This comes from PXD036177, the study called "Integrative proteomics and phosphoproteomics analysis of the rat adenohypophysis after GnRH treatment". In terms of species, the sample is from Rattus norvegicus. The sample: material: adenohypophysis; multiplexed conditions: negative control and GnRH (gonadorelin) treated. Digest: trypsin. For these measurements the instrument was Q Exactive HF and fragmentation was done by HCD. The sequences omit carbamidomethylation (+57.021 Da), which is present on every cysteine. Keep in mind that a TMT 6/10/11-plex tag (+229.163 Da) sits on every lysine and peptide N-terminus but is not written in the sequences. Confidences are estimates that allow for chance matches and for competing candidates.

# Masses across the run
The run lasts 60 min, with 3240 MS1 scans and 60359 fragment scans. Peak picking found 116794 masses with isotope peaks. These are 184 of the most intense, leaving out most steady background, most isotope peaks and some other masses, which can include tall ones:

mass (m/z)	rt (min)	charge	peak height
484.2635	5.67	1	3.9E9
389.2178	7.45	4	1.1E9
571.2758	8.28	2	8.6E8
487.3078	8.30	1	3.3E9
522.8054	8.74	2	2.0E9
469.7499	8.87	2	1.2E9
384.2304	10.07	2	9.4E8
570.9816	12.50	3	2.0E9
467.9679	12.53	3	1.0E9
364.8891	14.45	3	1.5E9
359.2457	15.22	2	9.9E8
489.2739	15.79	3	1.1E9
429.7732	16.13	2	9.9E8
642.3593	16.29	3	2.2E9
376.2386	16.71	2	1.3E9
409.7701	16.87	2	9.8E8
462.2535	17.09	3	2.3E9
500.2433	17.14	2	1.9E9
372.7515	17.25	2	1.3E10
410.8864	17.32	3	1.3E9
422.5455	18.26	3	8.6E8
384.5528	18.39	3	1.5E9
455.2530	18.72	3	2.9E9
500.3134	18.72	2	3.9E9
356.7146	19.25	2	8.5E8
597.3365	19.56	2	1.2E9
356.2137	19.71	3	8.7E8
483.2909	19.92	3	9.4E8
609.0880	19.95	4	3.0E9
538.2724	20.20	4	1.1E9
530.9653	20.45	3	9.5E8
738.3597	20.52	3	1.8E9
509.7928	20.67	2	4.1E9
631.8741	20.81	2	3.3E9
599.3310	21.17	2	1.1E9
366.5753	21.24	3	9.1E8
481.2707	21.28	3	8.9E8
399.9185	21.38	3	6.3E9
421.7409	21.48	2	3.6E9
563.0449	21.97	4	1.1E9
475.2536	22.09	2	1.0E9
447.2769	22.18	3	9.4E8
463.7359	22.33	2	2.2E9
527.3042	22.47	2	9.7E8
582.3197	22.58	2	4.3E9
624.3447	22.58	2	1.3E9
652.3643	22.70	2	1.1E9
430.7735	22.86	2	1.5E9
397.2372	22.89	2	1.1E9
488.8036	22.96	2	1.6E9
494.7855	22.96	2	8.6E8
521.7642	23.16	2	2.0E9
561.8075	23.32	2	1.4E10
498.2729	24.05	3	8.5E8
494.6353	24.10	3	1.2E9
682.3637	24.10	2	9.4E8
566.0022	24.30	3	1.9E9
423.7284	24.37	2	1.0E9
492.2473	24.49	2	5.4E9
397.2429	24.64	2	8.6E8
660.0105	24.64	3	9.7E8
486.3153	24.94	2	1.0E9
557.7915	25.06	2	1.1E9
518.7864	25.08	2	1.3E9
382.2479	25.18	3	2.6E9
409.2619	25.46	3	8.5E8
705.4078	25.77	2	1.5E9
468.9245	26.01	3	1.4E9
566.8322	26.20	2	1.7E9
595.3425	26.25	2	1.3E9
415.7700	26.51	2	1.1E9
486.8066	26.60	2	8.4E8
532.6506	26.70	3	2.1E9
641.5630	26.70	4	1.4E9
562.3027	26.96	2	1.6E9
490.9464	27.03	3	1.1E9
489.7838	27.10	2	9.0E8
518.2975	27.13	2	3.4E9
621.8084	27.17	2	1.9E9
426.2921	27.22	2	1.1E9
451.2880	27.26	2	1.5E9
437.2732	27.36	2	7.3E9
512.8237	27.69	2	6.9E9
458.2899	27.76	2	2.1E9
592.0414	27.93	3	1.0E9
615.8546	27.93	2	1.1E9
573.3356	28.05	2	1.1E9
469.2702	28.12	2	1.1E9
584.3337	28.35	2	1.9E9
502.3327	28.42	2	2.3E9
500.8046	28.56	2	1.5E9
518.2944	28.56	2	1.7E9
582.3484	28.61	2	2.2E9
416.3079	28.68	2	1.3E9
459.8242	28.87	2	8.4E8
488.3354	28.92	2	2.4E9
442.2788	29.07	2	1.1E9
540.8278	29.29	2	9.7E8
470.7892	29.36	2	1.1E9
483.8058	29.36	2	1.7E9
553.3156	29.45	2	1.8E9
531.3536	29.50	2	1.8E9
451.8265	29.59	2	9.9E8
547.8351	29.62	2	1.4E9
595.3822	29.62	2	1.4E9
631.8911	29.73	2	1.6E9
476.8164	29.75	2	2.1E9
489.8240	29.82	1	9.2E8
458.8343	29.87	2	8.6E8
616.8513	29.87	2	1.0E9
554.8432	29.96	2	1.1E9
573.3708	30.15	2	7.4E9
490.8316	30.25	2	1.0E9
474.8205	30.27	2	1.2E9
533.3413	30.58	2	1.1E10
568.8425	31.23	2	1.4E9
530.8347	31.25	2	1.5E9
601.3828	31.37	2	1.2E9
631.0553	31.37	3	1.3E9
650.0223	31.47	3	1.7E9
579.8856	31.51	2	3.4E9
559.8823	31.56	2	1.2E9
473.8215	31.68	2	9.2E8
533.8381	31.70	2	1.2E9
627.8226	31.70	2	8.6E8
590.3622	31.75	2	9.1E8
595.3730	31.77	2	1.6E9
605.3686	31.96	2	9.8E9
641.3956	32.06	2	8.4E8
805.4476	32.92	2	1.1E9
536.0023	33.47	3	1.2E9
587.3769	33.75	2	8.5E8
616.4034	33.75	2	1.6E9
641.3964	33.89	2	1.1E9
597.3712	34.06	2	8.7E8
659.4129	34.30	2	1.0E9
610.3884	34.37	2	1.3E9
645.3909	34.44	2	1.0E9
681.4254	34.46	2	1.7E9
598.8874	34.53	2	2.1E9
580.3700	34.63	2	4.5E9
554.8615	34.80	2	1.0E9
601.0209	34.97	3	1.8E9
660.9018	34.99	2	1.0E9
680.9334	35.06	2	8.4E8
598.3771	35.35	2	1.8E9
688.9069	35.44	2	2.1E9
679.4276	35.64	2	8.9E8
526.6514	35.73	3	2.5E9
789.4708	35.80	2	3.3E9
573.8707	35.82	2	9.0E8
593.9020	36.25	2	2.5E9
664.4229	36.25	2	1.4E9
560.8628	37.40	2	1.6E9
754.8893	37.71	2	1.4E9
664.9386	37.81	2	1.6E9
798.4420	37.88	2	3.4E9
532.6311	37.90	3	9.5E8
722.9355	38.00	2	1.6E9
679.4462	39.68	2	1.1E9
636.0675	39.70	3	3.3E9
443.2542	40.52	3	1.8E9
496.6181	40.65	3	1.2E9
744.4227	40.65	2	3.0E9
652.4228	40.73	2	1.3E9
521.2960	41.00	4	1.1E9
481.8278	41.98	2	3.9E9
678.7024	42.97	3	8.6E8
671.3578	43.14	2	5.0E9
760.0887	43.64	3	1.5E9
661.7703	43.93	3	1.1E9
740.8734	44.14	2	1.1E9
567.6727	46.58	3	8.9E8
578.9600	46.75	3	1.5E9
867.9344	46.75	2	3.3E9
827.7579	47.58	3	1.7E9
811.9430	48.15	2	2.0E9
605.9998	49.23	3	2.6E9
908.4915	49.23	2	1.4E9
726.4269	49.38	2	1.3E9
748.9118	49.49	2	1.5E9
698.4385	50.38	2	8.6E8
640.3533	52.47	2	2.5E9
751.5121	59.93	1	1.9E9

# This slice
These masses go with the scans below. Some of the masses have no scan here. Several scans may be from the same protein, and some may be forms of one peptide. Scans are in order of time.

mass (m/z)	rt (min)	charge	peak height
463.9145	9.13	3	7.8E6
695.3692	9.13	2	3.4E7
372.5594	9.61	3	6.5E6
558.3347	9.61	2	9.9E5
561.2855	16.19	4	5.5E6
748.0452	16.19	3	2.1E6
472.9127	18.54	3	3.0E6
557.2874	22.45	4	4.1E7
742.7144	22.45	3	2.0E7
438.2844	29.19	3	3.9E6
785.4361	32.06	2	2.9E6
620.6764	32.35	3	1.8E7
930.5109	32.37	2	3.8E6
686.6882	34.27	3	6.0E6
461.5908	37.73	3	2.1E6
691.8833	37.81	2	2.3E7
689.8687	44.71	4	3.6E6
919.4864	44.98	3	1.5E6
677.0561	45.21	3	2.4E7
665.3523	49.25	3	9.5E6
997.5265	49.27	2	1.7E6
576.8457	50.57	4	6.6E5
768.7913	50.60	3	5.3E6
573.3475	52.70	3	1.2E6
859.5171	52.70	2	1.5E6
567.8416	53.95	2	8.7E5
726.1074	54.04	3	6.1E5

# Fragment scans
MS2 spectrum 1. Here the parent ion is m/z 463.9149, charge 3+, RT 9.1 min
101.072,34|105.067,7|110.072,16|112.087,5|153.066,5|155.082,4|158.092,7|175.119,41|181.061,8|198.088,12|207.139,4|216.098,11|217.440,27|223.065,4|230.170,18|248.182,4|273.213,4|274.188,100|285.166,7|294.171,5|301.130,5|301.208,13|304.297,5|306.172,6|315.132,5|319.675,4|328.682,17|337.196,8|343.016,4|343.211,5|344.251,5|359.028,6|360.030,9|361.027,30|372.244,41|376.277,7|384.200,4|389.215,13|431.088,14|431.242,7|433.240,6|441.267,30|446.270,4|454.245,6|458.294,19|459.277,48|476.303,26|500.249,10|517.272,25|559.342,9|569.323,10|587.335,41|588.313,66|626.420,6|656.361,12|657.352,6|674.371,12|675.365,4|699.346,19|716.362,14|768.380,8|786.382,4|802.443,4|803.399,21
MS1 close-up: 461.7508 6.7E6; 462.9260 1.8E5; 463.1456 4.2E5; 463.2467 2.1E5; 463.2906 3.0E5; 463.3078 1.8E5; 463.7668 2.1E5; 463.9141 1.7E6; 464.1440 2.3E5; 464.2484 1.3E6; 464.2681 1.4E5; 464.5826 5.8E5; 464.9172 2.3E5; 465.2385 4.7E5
Peaks accounted for: {"y(2)": 274.188, "y(5)": 588.313, "b(3)": 459.277, "y(1)": 175.119, "b(2)": 372.244, "b(4)": 587.335, "imm Q": 101.072, "b(3)-H2O": 441.267, "y(4)": 517.272, "y(7)": 803.399, "y(6)-NH3": 699.346, "intact tag": 230.170, "y(6)": 716.362, "b(1)": 301.208, "y(3)": 389.215, "internal SQ-H2O": 198.088, "b(5)": 674.371, "b(5)-H2O": 656.361, "internal SQ": 216.098, "b(4)-H2O": 569.323, "y(4)-NH3": 500.249, "a(4)": 559.342, "y(1)-NH3": 158.092, "a(2)": 344.251, "imm R-NH3": 112.087, "internal AQD": 315.132, "a(1)": 273.213, "y(7)-NH3": 786.382}
Peptide: AASQSQAQDVR
Estimated confidence: very strong

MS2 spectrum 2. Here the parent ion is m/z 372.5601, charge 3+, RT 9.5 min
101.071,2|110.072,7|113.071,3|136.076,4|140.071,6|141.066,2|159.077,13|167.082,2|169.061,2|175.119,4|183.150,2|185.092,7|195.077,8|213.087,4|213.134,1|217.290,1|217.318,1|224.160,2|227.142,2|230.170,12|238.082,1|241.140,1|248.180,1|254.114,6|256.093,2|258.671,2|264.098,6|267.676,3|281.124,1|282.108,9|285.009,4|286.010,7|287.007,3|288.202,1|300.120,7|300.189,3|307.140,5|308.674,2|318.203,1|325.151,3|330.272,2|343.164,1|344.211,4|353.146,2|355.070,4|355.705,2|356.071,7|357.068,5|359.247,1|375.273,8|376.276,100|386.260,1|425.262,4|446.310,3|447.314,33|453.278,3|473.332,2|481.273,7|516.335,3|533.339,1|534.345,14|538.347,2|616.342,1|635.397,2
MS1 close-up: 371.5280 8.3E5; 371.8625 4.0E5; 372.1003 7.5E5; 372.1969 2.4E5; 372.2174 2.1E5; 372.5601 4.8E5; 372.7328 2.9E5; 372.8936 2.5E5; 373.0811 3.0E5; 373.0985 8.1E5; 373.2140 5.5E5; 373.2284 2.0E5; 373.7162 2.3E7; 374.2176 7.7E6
Peaks accounted for: {"intact tag": 230.170, "b(2)": 481.273, "imm H": 110.072, "y(1)": 175.119, "y(3)": 425.262, "b(1)": 344.211, "a(2)": 453.278, "y(4)": 538.347, "y(5)": 635.397, "y(5)^2": 318.203, "y(2)": 288.202, "b(2)^2": 241.140, "y(3)^2": 213.134}
Peptide: NHPLHIR
Estimated confidence: strong

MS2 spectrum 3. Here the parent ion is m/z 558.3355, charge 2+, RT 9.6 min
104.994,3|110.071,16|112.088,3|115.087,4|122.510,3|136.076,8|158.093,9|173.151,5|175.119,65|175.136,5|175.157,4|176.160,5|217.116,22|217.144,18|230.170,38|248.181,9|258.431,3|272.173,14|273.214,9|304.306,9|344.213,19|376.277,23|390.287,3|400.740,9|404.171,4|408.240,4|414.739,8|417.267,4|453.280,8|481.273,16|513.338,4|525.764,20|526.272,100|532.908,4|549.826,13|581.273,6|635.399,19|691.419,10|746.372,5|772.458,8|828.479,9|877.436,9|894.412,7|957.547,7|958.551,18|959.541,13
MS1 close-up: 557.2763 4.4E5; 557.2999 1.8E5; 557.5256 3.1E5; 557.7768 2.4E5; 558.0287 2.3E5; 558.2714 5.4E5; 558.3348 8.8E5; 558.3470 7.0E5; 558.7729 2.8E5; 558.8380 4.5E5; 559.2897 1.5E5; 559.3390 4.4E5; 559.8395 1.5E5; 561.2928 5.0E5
The same neutral mass as scan 2, in a different charge state and at about the same time. Recurring here: scan 2's b(1), b(2), y(1) and y(5).
Peaks accounted for: {"y(1)": 175.119, "intact tag": 230.170, "b(1)": 344.213, "y(5)": 635.399, "imm H": 110.071, "b(2)": 481.273, "parent-NH3^2": 549.826, "b(4)": 691.419, "b(5)": 828.479, "y(1)-NH3": 158.093, "y(6)": 772.458, "a(2)": 453.280, "b(5)^2": 414.739, "y(3)-NH3": 408.240, "imm R-NH3": 112.088}
Peptide: NHPLHIR
Estimated confidence: strong

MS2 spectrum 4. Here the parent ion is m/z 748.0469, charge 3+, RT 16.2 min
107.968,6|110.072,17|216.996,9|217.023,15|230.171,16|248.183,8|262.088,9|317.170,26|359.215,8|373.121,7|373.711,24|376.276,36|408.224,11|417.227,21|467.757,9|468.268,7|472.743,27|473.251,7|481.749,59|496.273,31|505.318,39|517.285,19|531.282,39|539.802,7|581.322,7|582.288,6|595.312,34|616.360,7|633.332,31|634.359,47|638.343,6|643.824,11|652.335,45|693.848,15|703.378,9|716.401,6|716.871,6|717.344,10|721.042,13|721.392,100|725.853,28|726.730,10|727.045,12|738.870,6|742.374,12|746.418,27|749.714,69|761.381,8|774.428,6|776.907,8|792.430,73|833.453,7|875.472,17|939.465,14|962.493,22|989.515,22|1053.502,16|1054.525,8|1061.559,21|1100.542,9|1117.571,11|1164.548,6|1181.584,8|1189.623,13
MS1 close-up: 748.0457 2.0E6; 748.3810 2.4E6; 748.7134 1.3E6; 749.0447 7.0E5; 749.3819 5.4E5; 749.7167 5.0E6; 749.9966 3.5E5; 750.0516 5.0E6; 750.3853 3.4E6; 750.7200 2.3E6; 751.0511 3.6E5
Peaks accounted for: {"y(4)": 721.392, "y(5)": 792.430, "b(6)^2": 481.749, "y(3)": 634.359, "b(9)^2": 652.335, "b(7)^2": 531.282, "y(2)": 505.318, "y(1)": 376.276, "b(8)^2": 595.312, "b(3)": 633.332, "b(2)": 496.273, "b(10)^2": 725.853, "b(6)-H2O^2": 472.743, "b(4)": 746.418, "b(3)^2": 317.170, "b(4)^2": 373.711, "b(6)": 962.493, "y(7)-CH4SO": 989.515, "b(7)": 1061.559, "b(5)^2": 417.227, "y(6)-CH4SO": 875.472, "imm H": 110.072, "intact tag": 230.171, "y(7)": 1053.502, "y(6)": 939.465, "b(8)": 1189.623, "parent-NH3^3": 742.374, "b(5)-H2O^2": 408.224, "y(8)-CH4SO": 1117.571, "b(9)-NH3^2": 643.824, "b(10)-NH3^2": 717.344, "y(4)-H2O": 703.378, "internal NM[+15.9949]": 262.088, "b(11)^2": 761.381, "b(1)": 359.215, "y(8)": 1181.584, "b(5)": 833.453, "y(3)-H2O": 616.360, "y(5)-H2O": 774.428, "y(8)-H2O^2": 582.288, "y(8)-NH3": 1164.548}
Peptide: EHHLSEVQNM[+15.9949]ASEEK
Estimated confidence: very strong

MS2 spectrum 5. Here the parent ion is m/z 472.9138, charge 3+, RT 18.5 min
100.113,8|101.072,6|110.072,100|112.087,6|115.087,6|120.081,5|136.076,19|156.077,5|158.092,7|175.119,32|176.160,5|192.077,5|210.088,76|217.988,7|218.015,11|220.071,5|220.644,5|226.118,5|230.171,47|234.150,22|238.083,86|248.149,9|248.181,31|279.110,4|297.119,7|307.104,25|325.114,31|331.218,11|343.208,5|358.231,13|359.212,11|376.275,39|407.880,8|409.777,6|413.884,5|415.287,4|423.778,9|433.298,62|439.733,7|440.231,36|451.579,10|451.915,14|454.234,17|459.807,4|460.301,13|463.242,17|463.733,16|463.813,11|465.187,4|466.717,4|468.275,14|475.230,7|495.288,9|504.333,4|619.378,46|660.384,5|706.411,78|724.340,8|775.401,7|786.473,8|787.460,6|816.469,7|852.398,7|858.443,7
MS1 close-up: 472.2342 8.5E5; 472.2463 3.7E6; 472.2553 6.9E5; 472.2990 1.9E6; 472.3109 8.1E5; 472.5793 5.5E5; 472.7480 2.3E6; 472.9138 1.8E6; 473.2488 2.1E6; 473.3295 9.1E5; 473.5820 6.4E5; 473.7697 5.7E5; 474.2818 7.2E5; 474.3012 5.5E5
Peaks accounted for: {"imm H": 110.072, "intact tag": 230.171, "y(1)": 175.119, "imm Y": 136.076, "b(2)": 468.275, "b(1)": 331.218, "y(5)": 724.340, "y(1)-NH3": 158.092, "y(6)": 852.398, "y(7)^2": 475.230, "imm Q": 101.072, "imm R-NH3": 112.087, "y(3)": 343.208, "y(7)-NH3^2": 466.717}
Peptide: THPQW[+31.9898]YPAR
Estimated confidence: moderate

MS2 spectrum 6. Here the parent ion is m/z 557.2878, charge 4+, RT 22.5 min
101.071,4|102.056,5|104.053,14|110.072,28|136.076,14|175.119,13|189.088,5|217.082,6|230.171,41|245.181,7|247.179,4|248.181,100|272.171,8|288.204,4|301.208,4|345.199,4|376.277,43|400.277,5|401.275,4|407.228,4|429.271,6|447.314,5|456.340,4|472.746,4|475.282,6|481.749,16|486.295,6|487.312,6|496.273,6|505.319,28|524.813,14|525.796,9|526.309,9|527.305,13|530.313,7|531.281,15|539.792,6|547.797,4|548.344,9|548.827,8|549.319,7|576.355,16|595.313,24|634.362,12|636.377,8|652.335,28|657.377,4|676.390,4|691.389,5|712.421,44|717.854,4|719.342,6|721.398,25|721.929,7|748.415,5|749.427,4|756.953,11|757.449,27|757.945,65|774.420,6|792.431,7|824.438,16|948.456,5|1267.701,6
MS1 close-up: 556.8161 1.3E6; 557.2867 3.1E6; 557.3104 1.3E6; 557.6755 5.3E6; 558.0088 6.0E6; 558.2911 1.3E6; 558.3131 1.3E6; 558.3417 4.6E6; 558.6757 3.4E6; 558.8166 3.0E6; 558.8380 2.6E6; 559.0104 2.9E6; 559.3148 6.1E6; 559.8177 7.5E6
Relative to scan 4, this peptide measures about 16.00 Da lighter. Shared peaks include that scan's b(7)^2, b(8)^2, b(9)^2, y(1), y(2), y(3), y(4) and y(5). Shifted by that mass, divided by the ion's charge: scan 4's b(10)^2 to 717.854.
Peaks accounted for: {"y(1)": 376.277, "intact tag": 230.171, "y(2)": 505.319, "imm H": 110.072, "b(9)^2": 652.335, "y(4)": 721.398, "b(8)^2": 595.313, "b(6)^2": 481.749, "b(7)^2": 531.281, "imm M": 104.053, "y(3)": 634.362, "y(5)": 792.431, "y(5)-H2O": 774.420, "y(2)-H2O": 487.312, "b(2)": 496.273, "imm E": 102.056, "imm Q": 101.071, "b(10)^2": 717.854, "b(6)-H2O^2": 472.746}
Peptide: EHHLSEVQNMASEEK
Estimated confidence: very strong

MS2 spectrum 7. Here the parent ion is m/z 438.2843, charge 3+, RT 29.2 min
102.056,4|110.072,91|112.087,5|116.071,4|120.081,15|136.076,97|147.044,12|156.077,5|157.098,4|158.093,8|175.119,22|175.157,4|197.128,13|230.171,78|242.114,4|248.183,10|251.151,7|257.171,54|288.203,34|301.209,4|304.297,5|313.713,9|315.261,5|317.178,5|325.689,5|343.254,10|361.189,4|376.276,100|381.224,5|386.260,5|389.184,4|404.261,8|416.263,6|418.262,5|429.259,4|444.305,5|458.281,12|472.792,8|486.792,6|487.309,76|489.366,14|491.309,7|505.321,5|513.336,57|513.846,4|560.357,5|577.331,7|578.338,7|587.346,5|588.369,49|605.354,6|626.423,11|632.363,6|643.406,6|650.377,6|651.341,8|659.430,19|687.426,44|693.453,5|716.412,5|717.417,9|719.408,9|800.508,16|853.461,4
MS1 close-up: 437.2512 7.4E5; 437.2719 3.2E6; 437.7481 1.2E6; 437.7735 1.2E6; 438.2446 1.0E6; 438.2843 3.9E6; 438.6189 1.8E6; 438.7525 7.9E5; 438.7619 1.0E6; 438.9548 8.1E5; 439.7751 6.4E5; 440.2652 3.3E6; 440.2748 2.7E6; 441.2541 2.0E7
Peaks accounted for: {"y(1)": 376.276, "imm H": 110.072, "intact tag": 230.171, "y(2)": 513.336, "y(2)^2": 257.171, "b(5)": 687.426, "a(5)": 659.430, "b(6)": 800.508, "y(3)": 626.423, "b(1)": 343.254, "y(3)^2": 313.713, "a(1)": 315.261, "b(2)": 444.305}
Peptide: LTSGVLHK
Estimated confidence: strong

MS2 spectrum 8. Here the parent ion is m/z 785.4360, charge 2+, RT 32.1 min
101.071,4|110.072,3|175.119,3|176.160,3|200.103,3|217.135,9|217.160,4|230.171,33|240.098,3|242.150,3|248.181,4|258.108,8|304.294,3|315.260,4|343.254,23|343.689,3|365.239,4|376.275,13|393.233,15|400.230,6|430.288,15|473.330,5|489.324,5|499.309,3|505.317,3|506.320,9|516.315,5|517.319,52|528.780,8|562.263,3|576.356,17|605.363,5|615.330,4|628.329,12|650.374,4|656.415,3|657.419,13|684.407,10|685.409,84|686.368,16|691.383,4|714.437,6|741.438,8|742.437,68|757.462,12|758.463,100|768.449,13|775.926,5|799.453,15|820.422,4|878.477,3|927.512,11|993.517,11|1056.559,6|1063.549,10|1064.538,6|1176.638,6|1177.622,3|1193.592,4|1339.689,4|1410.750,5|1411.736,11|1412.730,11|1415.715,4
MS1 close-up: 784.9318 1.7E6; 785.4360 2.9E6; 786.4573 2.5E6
Peaks accounted for: {"intact tag": 230.171, "y(3)": 576.356, "b(1)": 393.233, "y(1)": 376.275, "b(7)": 993.517, "y(8)": 1063.549, "b(2)": 506.320, "y(9)": 1176.638, "b(8)": 1064.538, "parent-H2O^2": 775.926, "y(4)": 691.383, "y(5)": 820.422, "a(1)": 365.239, "b(9)": 1193.592, "b(4)": 650.374, "b(6)": 878.477, "y(2)": 505.317}
Peptide: YIGSVEDAEK as its M+1 isotope
Estimated confidence: very strong

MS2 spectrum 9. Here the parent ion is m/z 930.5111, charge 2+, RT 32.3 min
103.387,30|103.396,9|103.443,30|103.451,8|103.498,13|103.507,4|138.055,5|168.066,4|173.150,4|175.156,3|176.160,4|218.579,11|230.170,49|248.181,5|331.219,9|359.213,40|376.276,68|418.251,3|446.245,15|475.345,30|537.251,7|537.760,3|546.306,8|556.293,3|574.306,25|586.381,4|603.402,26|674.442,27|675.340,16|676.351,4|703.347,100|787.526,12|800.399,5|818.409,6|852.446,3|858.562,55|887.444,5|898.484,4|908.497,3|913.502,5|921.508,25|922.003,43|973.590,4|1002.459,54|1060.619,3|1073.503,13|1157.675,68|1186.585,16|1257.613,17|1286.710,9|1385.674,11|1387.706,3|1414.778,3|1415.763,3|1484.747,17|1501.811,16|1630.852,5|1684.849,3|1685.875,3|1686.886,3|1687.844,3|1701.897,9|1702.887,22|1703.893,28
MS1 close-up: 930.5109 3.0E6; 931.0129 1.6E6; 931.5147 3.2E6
Peaks accounted for: {"b(4)": 703.347, "y(9)": 1157.675, "y(1)": 376.276, "y(6)": 858.562, "b(7)": 1002.459, "intact tag": 230.170, "parent-NH3^2": 922.003, "b(1)": 359.213, "y(2)": 475.345, "y(4)": 674.442, "y(3)": 603.402, "b(3)": 574.306, "parent-H2O^2": 921.508, "b(12)": 1484.747, "b(10)": 1257.613, "y(12)": 1501.811, "b(9)": 1186.585, "b(2)": 446.245, "b(8)": 1073.503, "y(5)": 787.526, "b(11)": 1385.674, "a(1)": 331.219, "y(10)": 1286.710, "a(3)": 546.306, "b(5)": 800.399, "y(3)-NH3": 586.381, "y(7)": 973.590, "y(11)": 1414.778, "y(8)": 1060.619, "b(3)-H2O": 556.293, "a(2)": 418.251}
Peptide: ESQEPSDALAQVK
Estimated confidence: very strong

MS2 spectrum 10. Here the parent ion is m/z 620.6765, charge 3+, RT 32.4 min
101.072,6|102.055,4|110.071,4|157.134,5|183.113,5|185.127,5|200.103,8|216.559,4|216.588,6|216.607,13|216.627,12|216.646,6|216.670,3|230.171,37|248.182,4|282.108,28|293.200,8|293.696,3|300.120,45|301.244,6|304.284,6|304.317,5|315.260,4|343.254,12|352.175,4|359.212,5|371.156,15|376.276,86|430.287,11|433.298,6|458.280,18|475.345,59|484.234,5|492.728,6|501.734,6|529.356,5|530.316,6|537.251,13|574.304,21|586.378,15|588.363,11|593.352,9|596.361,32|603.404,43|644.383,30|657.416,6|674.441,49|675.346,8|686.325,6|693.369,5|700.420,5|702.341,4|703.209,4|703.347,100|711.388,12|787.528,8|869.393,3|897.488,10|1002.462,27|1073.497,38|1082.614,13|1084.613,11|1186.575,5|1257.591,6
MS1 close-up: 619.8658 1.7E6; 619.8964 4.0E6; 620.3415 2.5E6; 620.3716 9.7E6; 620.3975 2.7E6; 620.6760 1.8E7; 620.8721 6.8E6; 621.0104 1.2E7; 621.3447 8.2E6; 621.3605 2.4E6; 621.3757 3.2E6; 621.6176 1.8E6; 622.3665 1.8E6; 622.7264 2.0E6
The same neutral mass as scan 9, at another charge and at about the same time. Recurring here: scan 9's b(7), b(8), b(9), y(1), y(2), y(3), y(4) and y(5).
Peaks accounted for: {"b(4)": 703.347, "y(1)": 376.276, "y(2)": 475.345, "y(4)": 674.441, "internal PSD": 300.120, "y(3)": 603.404, "b(8)": 1073.497, "intact tag": 230.171, "internal PSD-H2O": 282.108, "b(7)": 1002.462, "b(3)": 574.304, "y(3)-NH3": 586.378, "internal PSDA": 371.156, "internal AQ": 200.103, "y(5)": 787.528, "b(4)-NH3": 686.325, "y(4)-NH3": 657.416, "imm Q": 101.072, "internal AL": 185.127, "b(1)": 359.212, "b(9)": 1186.575, "internal AL-CO": 157.134, "imm E": 102.055}
Peptide: ESQEPSDALAQVK
Estimated confidence: very strong

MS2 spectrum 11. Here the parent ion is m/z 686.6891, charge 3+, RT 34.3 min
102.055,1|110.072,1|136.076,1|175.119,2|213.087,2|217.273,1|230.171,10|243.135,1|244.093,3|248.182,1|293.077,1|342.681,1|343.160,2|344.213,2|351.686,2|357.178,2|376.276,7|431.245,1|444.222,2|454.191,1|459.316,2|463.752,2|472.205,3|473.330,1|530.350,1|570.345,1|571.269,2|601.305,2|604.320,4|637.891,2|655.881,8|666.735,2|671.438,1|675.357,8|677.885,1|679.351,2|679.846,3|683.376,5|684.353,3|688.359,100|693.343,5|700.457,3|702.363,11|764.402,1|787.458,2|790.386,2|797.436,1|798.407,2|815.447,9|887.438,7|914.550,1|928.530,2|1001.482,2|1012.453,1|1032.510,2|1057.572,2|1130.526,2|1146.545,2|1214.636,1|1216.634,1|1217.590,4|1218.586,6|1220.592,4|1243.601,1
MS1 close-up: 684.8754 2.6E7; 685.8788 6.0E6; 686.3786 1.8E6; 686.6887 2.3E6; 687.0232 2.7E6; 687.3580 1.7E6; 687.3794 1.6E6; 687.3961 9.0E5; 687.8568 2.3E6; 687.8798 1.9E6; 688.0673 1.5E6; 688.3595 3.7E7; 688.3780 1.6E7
Peaks accounted for: {"b(4)": 702.363, "intact tag": 230.171, "b(5)": 815.447, "y(6)": 675.357, "y(8)": 887.438, "y(5)": 604.320, "b(4)-H2O": 684.353, "internal IEN": 357.178, "b(6)": 928.530, "b(7)": 1057.572, "y(7)": 790.386, "y(9)": 1001.482, "y(10)": 1130.526, "y(8)^2": 444.222, "y(1)": 175.119, "imm E": 102.055, "b(5)-H2O": 797.436, "y(11)": 1243.601}
Peptide: QENTIIENPDAPQGFR
Estimated confidence: very strong

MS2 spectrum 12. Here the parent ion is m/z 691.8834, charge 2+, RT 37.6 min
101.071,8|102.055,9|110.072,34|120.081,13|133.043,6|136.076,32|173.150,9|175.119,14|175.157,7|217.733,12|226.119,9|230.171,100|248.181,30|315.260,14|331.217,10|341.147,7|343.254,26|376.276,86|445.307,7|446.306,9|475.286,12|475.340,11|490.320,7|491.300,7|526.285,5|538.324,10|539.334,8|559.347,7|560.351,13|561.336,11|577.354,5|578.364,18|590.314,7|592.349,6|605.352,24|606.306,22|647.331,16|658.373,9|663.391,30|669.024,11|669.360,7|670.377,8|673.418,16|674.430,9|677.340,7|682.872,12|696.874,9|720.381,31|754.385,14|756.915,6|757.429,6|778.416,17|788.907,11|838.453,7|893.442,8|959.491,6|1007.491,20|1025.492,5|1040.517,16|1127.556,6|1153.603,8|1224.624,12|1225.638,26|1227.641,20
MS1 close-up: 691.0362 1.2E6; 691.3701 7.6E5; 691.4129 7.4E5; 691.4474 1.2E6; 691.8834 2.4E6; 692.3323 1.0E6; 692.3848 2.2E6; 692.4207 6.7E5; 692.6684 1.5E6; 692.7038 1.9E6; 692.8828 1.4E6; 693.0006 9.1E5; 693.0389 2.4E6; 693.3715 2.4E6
Peaks accounted for: {"intact tag": 230.171, "y(1)": 376.276, "b(4)": 720.381, "y(4)": 663.391, "b(1)": 343.254, "b(3)": 605.352, "b(7)": 1007.491, "y(5)": 778.416, "y(7)": 1040.517, "a(1)": 315.260, "imm F": 120.081, "parent-H2O^2": 682.872, "y(6)": 893.442, "b(2)": 490.320, "y(2)": 491.300, "y(3)": 592.349, "a(3)": 577.354}
Peptide: LFDDATDK
Estimated confidence: very strong

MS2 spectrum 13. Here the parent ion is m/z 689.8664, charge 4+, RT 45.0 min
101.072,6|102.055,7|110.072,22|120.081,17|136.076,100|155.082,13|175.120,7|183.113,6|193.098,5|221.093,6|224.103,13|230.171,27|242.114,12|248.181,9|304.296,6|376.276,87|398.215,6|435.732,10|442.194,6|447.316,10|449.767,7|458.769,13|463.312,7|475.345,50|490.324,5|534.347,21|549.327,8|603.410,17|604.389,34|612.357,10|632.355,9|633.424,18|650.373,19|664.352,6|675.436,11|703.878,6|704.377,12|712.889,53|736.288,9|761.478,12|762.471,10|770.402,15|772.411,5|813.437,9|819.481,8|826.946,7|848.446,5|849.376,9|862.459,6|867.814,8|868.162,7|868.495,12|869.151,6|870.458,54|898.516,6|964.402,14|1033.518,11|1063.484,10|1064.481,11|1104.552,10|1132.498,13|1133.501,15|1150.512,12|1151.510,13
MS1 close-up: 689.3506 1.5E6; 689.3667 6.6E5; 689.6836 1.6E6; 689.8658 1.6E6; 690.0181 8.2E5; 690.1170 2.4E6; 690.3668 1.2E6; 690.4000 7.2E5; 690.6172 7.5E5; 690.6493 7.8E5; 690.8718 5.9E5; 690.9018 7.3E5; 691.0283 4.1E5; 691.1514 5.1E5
Peaks accounted for: {"imm Y": 136.076, "y(1)": 376.276, "b(6)": 870.458, "y(11)^2": 712.889, "intact tag": 230.171, "imm H": 110.072, "y(3)": 534.347, "b(4)": 650.373, "y(4)": 633.424, "imm F": 120.081, "y(12)^2": 770.402, "y(5)": 761.478, "y(11)-NH3^2": 704.377, "b(7)": 1033.518, "b(8)": 1104.552, "y(2)": 447.316, "b(5)": 813.437, "b(4)-H2O": 632.355, "b(3)": 549.327, "y(6)^2": 449.767, "y(13)^2": 826.946, "internal YG": 221.093, "y(11)-H2O^2": 703.878, "imm Q": 101.072, "y(10)^2": 664.352, "y(6)": 898.516, "y(14)^2": 862.459, "internal YG-CO": 193.098}
Peptide: TFATYGYALDPSLDNHQVSAK
Estimated confidence: very strong

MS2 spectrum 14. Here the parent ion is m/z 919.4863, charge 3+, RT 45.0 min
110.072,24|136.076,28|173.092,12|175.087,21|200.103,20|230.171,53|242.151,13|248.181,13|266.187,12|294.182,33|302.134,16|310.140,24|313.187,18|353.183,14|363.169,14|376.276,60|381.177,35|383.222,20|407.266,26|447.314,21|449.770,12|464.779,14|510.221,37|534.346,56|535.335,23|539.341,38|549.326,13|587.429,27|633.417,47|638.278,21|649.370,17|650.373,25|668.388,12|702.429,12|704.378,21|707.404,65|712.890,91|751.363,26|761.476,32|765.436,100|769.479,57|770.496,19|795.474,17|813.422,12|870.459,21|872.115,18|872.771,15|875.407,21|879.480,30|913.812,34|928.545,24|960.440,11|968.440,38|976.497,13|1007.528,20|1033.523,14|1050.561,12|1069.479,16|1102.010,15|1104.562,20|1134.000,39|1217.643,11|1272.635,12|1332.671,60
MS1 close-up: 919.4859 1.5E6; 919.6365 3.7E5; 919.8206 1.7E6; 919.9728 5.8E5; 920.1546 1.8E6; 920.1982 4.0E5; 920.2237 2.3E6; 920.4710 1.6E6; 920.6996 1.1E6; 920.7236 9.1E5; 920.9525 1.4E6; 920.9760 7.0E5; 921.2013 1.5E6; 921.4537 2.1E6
The same neutral mass as scan 13, at another charge and at about the same time. The peaks in common include scan 13's b(8), y(1), y(2), y(3), y(4), y(5), y(6)^2 and y(11)^2.
Peaks accounted for: {"y(11)^2": 712.890, "b(10)": 1332.671, "y(1)": 376.276, "y(3)": 534.346, "intact tag": 230.171, "y(4)": 633.417, "parent-NH3^3": 913.812, "y(5)": 761.476, "imm Y": 136.076, "b(4)": 650.373, "imm H": 110.072, "y(2)": 447.314, "y(11)-NH3^2": 704.378, "b(6)": 870.459, "b(8)": 1104.562, "b(7)": 1033.523, "b(3)": 549.326, "y(6)^2": 449.770, "b(9)": 1217.643}
Peptide: TFATYGYALDPSLDNHQVSAK
Estimated confidence: very strong

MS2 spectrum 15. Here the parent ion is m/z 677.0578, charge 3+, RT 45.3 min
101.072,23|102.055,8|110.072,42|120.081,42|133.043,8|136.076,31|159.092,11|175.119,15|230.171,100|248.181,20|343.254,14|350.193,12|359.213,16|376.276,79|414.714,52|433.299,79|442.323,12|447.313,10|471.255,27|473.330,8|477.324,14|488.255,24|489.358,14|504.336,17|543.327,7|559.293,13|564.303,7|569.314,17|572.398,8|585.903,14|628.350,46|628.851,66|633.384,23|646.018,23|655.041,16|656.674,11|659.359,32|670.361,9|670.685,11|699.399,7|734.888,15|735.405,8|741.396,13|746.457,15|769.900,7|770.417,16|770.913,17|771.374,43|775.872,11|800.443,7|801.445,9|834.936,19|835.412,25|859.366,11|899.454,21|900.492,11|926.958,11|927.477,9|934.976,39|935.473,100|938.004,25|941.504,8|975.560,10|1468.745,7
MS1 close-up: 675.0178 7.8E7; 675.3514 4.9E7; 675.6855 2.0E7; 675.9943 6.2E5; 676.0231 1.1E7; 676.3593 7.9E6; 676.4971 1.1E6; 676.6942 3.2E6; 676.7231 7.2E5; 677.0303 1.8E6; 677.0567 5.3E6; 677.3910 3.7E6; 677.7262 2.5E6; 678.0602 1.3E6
Peaks accounted for: {"intact tag": 230.171, "y(1)": 376.276, "b(5)^2": 414.714, "imm F": 120.081, "imm H": 110.072, "b(6)^2": 471.255, "y(3)": 633.384, "imm Q": 101.072, "y(2)": 504.336, "b(8)-H2O^2": 569.314, "y(4)": 746.457, "b(4)^2": 350.193, "y(6)": 975.560, "imm E": 102.055, "b(6)": 941.504}
Peptide: AFHNELLTQLEQK
Estimated confidence: very strong

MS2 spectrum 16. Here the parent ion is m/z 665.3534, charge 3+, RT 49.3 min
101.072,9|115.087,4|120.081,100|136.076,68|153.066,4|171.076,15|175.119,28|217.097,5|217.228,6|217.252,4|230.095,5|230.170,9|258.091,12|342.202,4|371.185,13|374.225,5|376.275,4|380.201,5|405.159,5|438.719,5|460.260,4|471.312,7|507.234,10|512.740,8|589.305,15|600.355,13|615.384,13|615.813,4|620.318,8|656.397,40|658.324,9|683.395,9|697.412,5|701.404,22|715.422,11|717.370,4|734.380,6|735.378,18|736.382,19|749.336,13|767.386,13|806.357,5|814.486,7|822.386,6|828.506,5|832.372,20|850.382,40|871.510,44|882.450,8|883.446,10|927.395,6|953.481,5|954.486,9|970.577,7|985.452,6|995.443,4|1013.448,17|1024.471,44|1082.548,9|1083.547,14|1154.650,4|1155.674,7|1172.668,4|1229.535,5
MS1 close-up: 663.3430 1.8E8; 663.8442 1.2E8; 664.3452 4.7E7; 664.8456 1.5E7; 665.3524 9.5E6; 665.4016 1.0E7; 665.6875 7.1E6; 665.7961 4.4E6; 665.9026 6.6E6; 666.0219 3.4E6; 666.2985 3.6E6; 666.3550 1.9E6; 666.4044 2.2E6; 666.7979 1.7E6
Peaks accounted for: {"imm F": 120.081, "y(9)": 1024.471, "b(7)": 871.510, "y(1)": 175.119, "b(5)": 701.404, "y(7)": 767.386, "b(4)": 600.355, "y(5)": 507.234, "b(5)-H2O": 683.395, "intact tag": 230.170, "y(9)^2": 512.740, "y(6)": 620.318, "b(8)": 970.577, "b(3)": 471.312, "b(6)": 814.486, "internal PCF": 405.159, "y(4)-NH3^2": 217.097}
Peptide: AAVETLGVPCFLGGMSR
Estimated confidence: very strong

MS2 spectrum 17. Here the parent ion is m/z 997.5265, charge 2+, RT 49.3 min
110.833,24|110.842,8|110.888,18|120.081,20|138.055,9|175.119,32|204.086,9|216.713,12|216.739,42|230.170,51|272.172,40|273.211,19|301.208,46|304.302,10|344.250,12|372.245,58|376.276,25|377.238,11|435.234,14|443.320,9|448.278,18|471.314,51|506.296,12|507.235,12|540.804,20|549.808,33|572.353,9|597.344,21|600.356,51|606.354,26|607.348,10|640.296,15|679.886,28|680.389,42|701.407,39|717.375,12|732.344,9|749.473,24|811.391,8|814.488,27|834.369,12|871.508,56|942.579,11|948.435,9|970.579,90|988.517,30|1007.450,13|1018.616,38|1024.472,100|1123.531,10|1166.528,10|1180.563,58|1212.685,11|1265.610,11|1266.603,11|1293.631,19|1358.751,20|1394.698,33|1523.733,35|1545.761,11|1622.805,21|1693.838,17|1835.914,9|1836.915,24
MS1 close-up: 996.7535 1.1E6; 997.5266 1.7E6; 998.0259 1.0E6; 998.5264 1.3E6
Same neutral mass as scan 16, at another charge and at about the same time. The peaks in common include that scan's b(4), b(5), b(6), b(7), b(8), y(1), y(5) and y(9).
Peaks accounted for: {"y(9)": 1024.472, "b(8)": 970.579, "y(11)": 1180.563, "b(2)": 372.245, "b(7)": 871.508, "b(3)": 471.314, "intact tag": 230.170, "b(4)": 600.356, "b(1)": 301.208, "b(5)": 701.407, "y(14)": 1523.733, "y(13)": 1394.698, "y(1)": 175.119, "parent-H2O^2": 988.517, "b(6)": 814.488, "y(15)": 1622.805, "imm F": 120.081, "a(1)": 273.211, "y(16)": 1693.838, "y(9)-NH3": 1007.450, "a(2)": 344.250, "y(5)": 507.235, "a(8)": 942.579, "y(10)": 1123.531, "a(3)": 443.320}
Peptide: AAVETLGVPCFLGGMSR
Estimated confidence: very strong

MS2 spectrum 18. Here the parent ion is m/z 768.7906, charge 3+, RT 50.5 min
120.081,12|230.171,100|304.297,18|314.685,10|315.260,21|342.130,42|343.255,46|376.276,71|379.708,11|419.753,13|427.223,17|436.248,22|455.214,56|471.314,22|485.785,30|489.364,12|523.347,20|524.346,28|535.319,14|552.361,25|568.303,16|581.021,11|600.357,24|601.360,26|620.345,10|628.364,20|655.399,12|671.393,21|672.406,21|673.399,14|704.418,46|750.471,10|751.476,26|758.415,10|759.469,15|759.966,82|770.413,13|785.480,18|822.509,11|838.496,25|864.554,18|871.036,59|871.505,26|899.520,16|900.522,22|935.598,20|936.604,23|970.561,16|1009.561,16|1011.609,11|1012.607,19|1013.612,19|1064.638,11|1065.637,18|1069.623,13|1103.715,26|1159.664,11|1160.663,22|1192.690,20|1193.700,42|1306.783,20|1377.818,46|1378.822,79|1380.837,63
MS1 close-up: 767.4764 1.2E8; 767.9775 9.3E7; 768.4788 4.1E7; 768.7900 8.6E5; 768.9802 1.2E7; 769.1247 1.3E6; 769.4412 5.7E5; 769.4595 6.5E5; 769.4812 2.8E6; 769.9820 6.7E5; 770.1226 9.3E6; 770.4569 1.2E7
Peaks accounted for: {"intact tag": 230.171, "y(1)": 376.276, "b(6)": 871.505, "y(5)": 838.496, "y(3)": 628.364, "y(7)": 1009.561, "b(7)": 970.561, "b(8)": 1069.623, "y(5)^2": 419.753, "b(5)": 758.415, "y(3)^2": 314.685}
Peptide: SLCPALVVILGNPIHDK
Estimated confidence: strong
Another precursor seems to contribute: LQEALNLFK (2+, m/z 767.48): b(2) 471.314, y(2) 523.347, b(3) 600.357, b(4) 671.393, y(4) 750.471, b(7) 1011.609

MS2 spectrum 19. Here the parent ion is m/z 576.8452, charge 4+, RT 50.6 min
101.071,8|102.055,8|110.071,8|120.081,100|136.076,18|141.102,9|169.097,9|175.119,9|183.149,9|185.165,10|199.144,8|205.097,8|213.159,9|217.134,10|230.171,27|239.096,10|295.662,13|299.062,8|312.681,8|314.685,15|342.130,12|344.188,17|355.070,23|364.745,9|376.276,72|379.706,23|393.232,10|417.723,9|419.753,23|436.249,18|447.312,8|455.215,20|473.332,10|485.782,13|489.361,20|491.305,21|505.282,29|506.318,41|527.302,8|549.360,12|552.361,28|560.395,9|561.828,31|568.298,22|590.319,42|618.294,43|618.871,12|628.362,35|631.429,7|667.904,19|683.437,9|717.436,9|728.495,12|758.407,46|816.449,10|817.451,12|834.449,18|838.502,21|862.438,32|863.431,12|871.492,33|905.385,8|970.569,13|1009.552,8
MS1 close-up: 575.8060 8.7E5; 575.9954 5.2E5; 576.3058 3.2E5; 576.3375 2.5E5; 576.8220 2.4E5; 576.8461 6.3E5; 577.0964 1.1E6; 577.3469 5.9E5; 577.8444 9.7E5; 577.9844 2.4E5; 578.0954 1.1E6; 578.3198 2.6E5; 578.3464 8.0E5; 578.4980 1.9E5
Same neutral mass as scan 18, at another charge and at about the same time. Recurring here: that scan's b(5), b(6), b(7), y(1), y(3), y(3)^2, y(5) and y(5)^2.
Peaks accounted for: {"y(1)": 376.276, "b(5)": 758.407, "b(3)": 590.319, "y(3)": 628.362, "b(6)": 871.492, "y(8)^2": 561.828, "y(7)^2": 505.282, "intact tag": 230.171, "y(5)^2": 419.753, "y(5)": 838.502, "y(2)": 491.305, "y(10)^2": 667.904, "y(3)^2": 314.685, "b(7)": 970.569, "y(11)^2": 717.436, "imm H": 110.071}
Peptide: SLCPALVVILGNPIHDK
Estimated confidence: very strong

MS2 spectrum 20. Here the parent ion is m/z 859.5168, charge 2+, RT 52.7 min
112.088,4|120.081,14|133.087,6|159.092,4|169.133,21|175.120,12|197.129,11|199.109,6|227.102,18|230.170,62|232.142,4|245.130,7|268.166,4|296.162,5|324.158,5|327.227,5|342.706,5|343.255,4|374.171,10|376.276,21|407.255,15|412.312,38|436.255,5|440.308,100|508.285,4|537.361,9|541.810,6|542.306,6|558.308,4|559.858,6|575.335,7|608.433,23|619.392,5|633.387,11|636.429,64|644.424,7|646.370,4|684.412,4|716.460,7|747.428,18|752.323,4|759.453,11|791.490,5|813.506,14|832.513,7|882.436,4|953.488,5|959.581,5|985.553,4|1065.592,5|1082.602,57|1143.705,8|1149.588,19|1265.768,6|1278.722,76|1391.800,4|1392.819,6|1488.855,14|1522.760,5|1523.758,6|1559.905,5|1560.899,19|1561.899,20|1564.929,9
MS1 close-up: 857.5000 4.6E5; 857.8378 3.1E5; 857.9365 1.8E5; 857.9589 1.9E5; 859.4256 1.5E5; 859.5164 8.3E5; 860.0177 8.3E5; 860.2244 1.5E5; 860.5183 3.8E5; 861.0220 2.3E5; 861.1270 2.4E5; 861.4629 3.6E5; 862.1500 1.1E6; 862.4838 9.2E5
Peaks accounted for: {"b(2)": 440.308, "y(12)": 1278.722, "b(4)": 636.429, "intact tag": 230.170, "y(10)": 1082.602, "a(2)": 412.312, "a(4)": 608.433, "internal PV-CO": 169.133, "internal PE": 227.102, "imm F": 120.081, "y(1)": 175.120, "y(7)": 759.453, "internal PV": 197.129, "b(3)": 537.361, "b(9)": 1143.705, "internal PF": 245.130, "y(5)": 575.335, "internal PE-CO": 199.109, "y(10)^2": 541.810, "internal PPE": 324.158, "b(1)": 327.227, "b(7)": 959.581, "y(9)": 985.553, "y(5)-NH3": 558.308, "y(2)": 232.142, "y(13)": 1391.800, "y(6)": 646.370, "imm R-NH3": 112.088}
Peptide: PLPVPPELAPFVGR
Estimated confidence: very strong

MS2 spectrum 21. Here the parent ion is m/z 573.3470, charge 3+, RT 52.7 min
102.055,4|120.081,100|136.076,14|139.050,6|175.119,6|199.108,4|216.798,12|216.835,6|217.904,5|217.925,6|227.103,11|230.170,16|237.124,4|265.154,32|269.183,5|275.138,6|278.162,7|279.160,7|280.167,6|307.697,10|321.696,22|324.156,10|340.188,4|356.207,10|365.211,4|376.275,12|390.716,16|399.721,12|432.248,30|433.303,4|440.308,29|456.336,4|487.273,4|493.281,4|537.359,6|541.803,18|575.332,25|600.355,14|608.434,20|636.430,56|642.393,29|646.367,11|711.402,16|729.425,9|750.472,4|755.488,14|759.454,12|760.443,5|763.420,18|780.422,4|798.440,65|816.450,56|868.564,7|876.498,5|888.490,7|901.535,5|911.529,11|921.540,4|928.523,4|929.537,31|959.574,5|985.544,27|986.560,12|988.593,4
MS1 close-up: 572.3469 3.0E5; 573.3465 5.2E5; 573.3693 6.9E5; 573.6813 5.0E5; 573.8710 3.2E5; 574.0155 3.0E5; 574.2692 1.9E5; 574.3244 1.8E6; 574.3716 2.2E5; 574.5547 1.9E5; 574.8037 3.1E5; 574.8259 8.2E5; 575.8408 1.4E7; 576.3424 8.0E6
Same neutral mass as scan 20, in a different charge state and at about the same time. The peaks in common include that scan's b(4), b(7), y(1), y(5), y(6), y(7), y(9) and y(10)^2.
Peaks accounted for: {"imm F": 120.081, "b(4)": 636.430, "b(2)": 440.308, "y(9)": 985.544, "y(5)": 575.332, "a(4)": 608.434, "y(10)^2": 541.803, "intact tag": 230.170, "y(7)": 759.454, "y(6)": 646.367, "internal PPE": 324.156, "y(8)": 888.490, "y(1)": 175.119, "b(3)": 537.359, "b(7)": 959.574, "y(9)^2": 493.281, "internal PEL": 340.188, "imm E": 102.055}
Peptide: PLPVPPELAPFVGR
Estimated confidence: very strong

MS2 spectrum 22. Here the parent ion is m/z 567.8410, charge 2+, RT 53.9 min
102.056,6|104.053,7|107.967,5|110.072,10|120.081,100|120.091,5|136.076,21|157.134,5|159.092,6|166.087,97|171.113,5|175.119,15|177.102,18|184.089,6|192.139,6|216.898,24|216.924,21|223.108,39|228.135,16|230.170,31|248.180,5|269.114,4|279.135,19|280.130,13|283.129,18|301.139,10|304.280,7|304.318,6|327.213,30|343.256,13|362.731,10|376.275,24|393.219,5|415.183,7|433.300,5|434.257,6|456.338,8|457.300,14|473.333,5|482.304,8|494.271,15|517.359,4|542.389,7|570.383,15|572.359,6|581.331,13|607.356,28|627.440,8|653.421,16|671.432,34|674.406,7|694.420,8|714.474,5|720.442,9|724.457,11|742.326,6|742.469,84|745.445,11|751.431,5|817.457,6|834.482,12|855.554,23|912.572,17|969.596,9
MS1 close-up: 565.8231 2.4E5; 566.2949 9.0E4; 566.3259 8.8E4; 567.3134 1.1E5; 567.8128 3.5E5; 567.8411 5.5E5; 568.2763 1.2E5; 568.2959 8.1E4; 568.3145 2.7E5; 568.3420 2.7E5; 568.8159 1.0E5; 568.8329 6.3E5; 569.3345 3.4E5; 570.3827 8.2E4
Peaks accounted for: {"imm F": 120.081, "y(1)": 166.087, "b(5)": 742.469, "y(2)": 223.108, "b(4)": 671.432, "intact tag": 230.170, "b(6)": 855.554, "b(7)": 912.572, "b(4)-H2O": 653.421, "internal NL": 228.135, "b(3)": 570.383, "b(2)": 457.300, "y(3)": 280.130, "b(1)": 343.256, "b(5)-H2O": 724.457, "b(8)": 969.596, "a(3)": 542.389, "a(5)": 714.474, "y(4)": 393.219, "internal LG": 171.113}
Peptide: LNLTALGGF
Estimated confidence: very strong

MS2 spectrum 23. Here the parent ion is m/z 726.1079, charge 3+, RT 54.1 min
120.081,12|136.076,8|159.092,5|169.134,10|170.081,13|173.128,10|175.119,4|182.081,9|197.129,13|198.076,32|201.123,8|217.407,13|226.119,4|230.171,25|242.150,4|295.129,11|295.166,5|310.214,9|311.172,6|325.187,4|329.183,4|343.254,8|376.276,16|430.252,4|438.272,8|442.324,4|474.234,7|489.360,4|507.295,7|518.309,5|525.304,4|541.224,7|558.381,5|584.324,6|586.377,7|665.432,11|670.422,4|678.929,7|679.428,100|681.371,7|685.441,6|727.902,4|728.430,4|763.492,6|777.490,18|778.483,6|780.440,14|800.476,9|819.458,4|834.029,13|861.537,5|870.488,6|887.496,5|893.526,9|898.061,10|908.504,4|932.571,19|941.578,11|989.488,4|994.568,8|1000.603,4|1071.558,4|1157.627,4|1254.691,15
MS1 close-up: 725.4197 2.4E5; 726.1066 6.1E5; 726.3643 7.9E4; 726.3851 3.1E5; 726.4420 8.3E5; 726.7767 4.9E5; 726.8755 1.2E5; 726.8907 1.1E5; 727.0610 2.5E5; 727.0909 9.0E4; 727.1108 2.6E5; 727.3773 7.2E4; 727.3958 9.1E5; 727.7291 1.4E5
Peaks accounted for: {"b(9)^2": 679.428, "intact tag": 230.171, "b(14)-H2O^2": 932.571, "b(11)^2": 777.490, "b(12)^2": 834.029, "b(14)^2": 941.578, "b(13)^2": 898.061, "y(1)": 182.081, "b(6)": 800.476, "internal PVL": 310.214, "imm Y": 136.076, "internal PVLQ": 438.272, "b(1)": 343.254, "b(4)": 586.377, "b(5)": 685.441, "internal LQS-H2O": 311.172, "y(2)": 295.166, "a(4)": 558.381, "b(7)": 887.496, "internal LQS": 329.183, "internal PVLQS": 525.304, "b(9)-H2O^2": 670.422, "b(2)": 442.324, "y(7)": 819.458}
Peptide: LVGSVDSLKPVLQSLY
Estimated confidence: very strong

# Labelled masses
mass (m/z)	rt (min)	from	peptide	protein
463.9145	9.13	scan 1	AASQSQAQDVR	Idh3B
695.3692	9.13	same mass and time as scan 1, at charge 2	AASQSQAQDVR	Idh3B
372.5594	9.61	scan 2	NHPLHIR	Ilvbl
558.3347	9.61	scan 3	NHPLHIR	Ilvbl
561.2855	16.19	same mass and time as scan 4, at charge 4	EHHLSEVQNM[+15.9949]ASEEK	Idh3B
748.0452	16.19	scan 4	EHHLSEVQNM[+15.9949]ASEEK	Idh3B
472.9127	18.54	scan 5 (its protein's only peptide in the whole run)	THPQW[+31.9898]YPAR (uncertain)	Tecr, if the peptide is right (rests on one peptide)
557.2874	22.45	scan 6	EHHLSEVQNMASEEK	Idh3B
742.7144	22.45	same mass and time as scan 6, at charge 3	EHHLSEVQNMASEEK	Idh3B
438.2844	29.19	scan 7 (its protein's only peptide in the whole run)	LTSGVLHK	Trerf1 (rests on one peptide)
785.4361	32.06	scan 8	YIGSVEDAEK as its M+1 isotope	Cdc40
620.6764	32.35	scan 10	ESQEPSDALAQVK	Arfgef3
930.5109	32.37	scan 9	ESQEPSDALAQVK	Arfgef3
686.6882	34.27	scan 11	QENTIIENPDAPQGFR	Arfgef3
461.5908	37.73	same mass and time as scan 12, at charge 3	LFDDATDK	Arfgef3
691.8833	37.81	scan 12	LFDDATDK	Arfgef3
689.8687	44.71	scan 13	TFATYGYALDPSLDNHQVSAK	Cdc40
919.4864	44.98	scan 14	TFATYGYALDPSLDNHQVSAK	Cdc40
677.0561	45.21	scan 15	AFHNELLTQLEQK	Baiap2
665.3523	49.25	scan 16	AAVETLGVPCFLGGMSR	Ilvbl
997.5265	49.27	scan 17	AAVETLGVPCFLGGMSR	Ilvbl
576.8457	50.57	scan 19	SLCPALVVILGNPIHDK	Arfgef3
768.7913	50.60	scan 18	SLCPALVVILGNPIHDK	Arfgef3
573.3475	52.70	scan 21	PLPVPPELAPFVGR	Baiap2
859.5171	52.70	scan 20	PLPVPPELAPFVGR	Baiap2
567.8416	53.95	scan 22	LNLTALGGF	Arfgef3
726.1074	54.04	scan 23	LVGSVDSLKPVLQSLY	Arfgef3

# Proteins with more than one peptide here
- Scans 1, 4 and 6: 2 peptides of Isocitrate dehydrogenase [NAD] subunit beta, mitochondrial (Idh3B, Q68FX0). These scans cover residues 34-44 and 82-96 of its 385 residues.
- Scans 2, 3, 16 and 17: 2 peptides of 2-hydroxyacyl-CoA lyase 2 (Ilvbl, A6K931). These scans cover residues 346-362 and 368-374 of its 672 residues.
- Scans 8, 13 and 14: 2 peptides of Pre-mRNA-processing factor 17 (Cdc40, B2RYC1). These scans cover residues 131-161 of its 579 residues.
- Scans 9, 10, 11, 12, 18, 19, 22 and 23: 6 peptides of ARFGEF family member 3 (Arfgef3, D3ZF86). These scans cover residues 178-193, 224-240, 297-312, 916-928 and 1084-1100 of its 2135 residues.
- Scans 15, 20 and 21: 2 peptides of BAR/IMD domain-containing adapter protein 2 (Baiap2, Q6GMN2). These scans cover residues 96-108 and 277-290 of its 535 residues.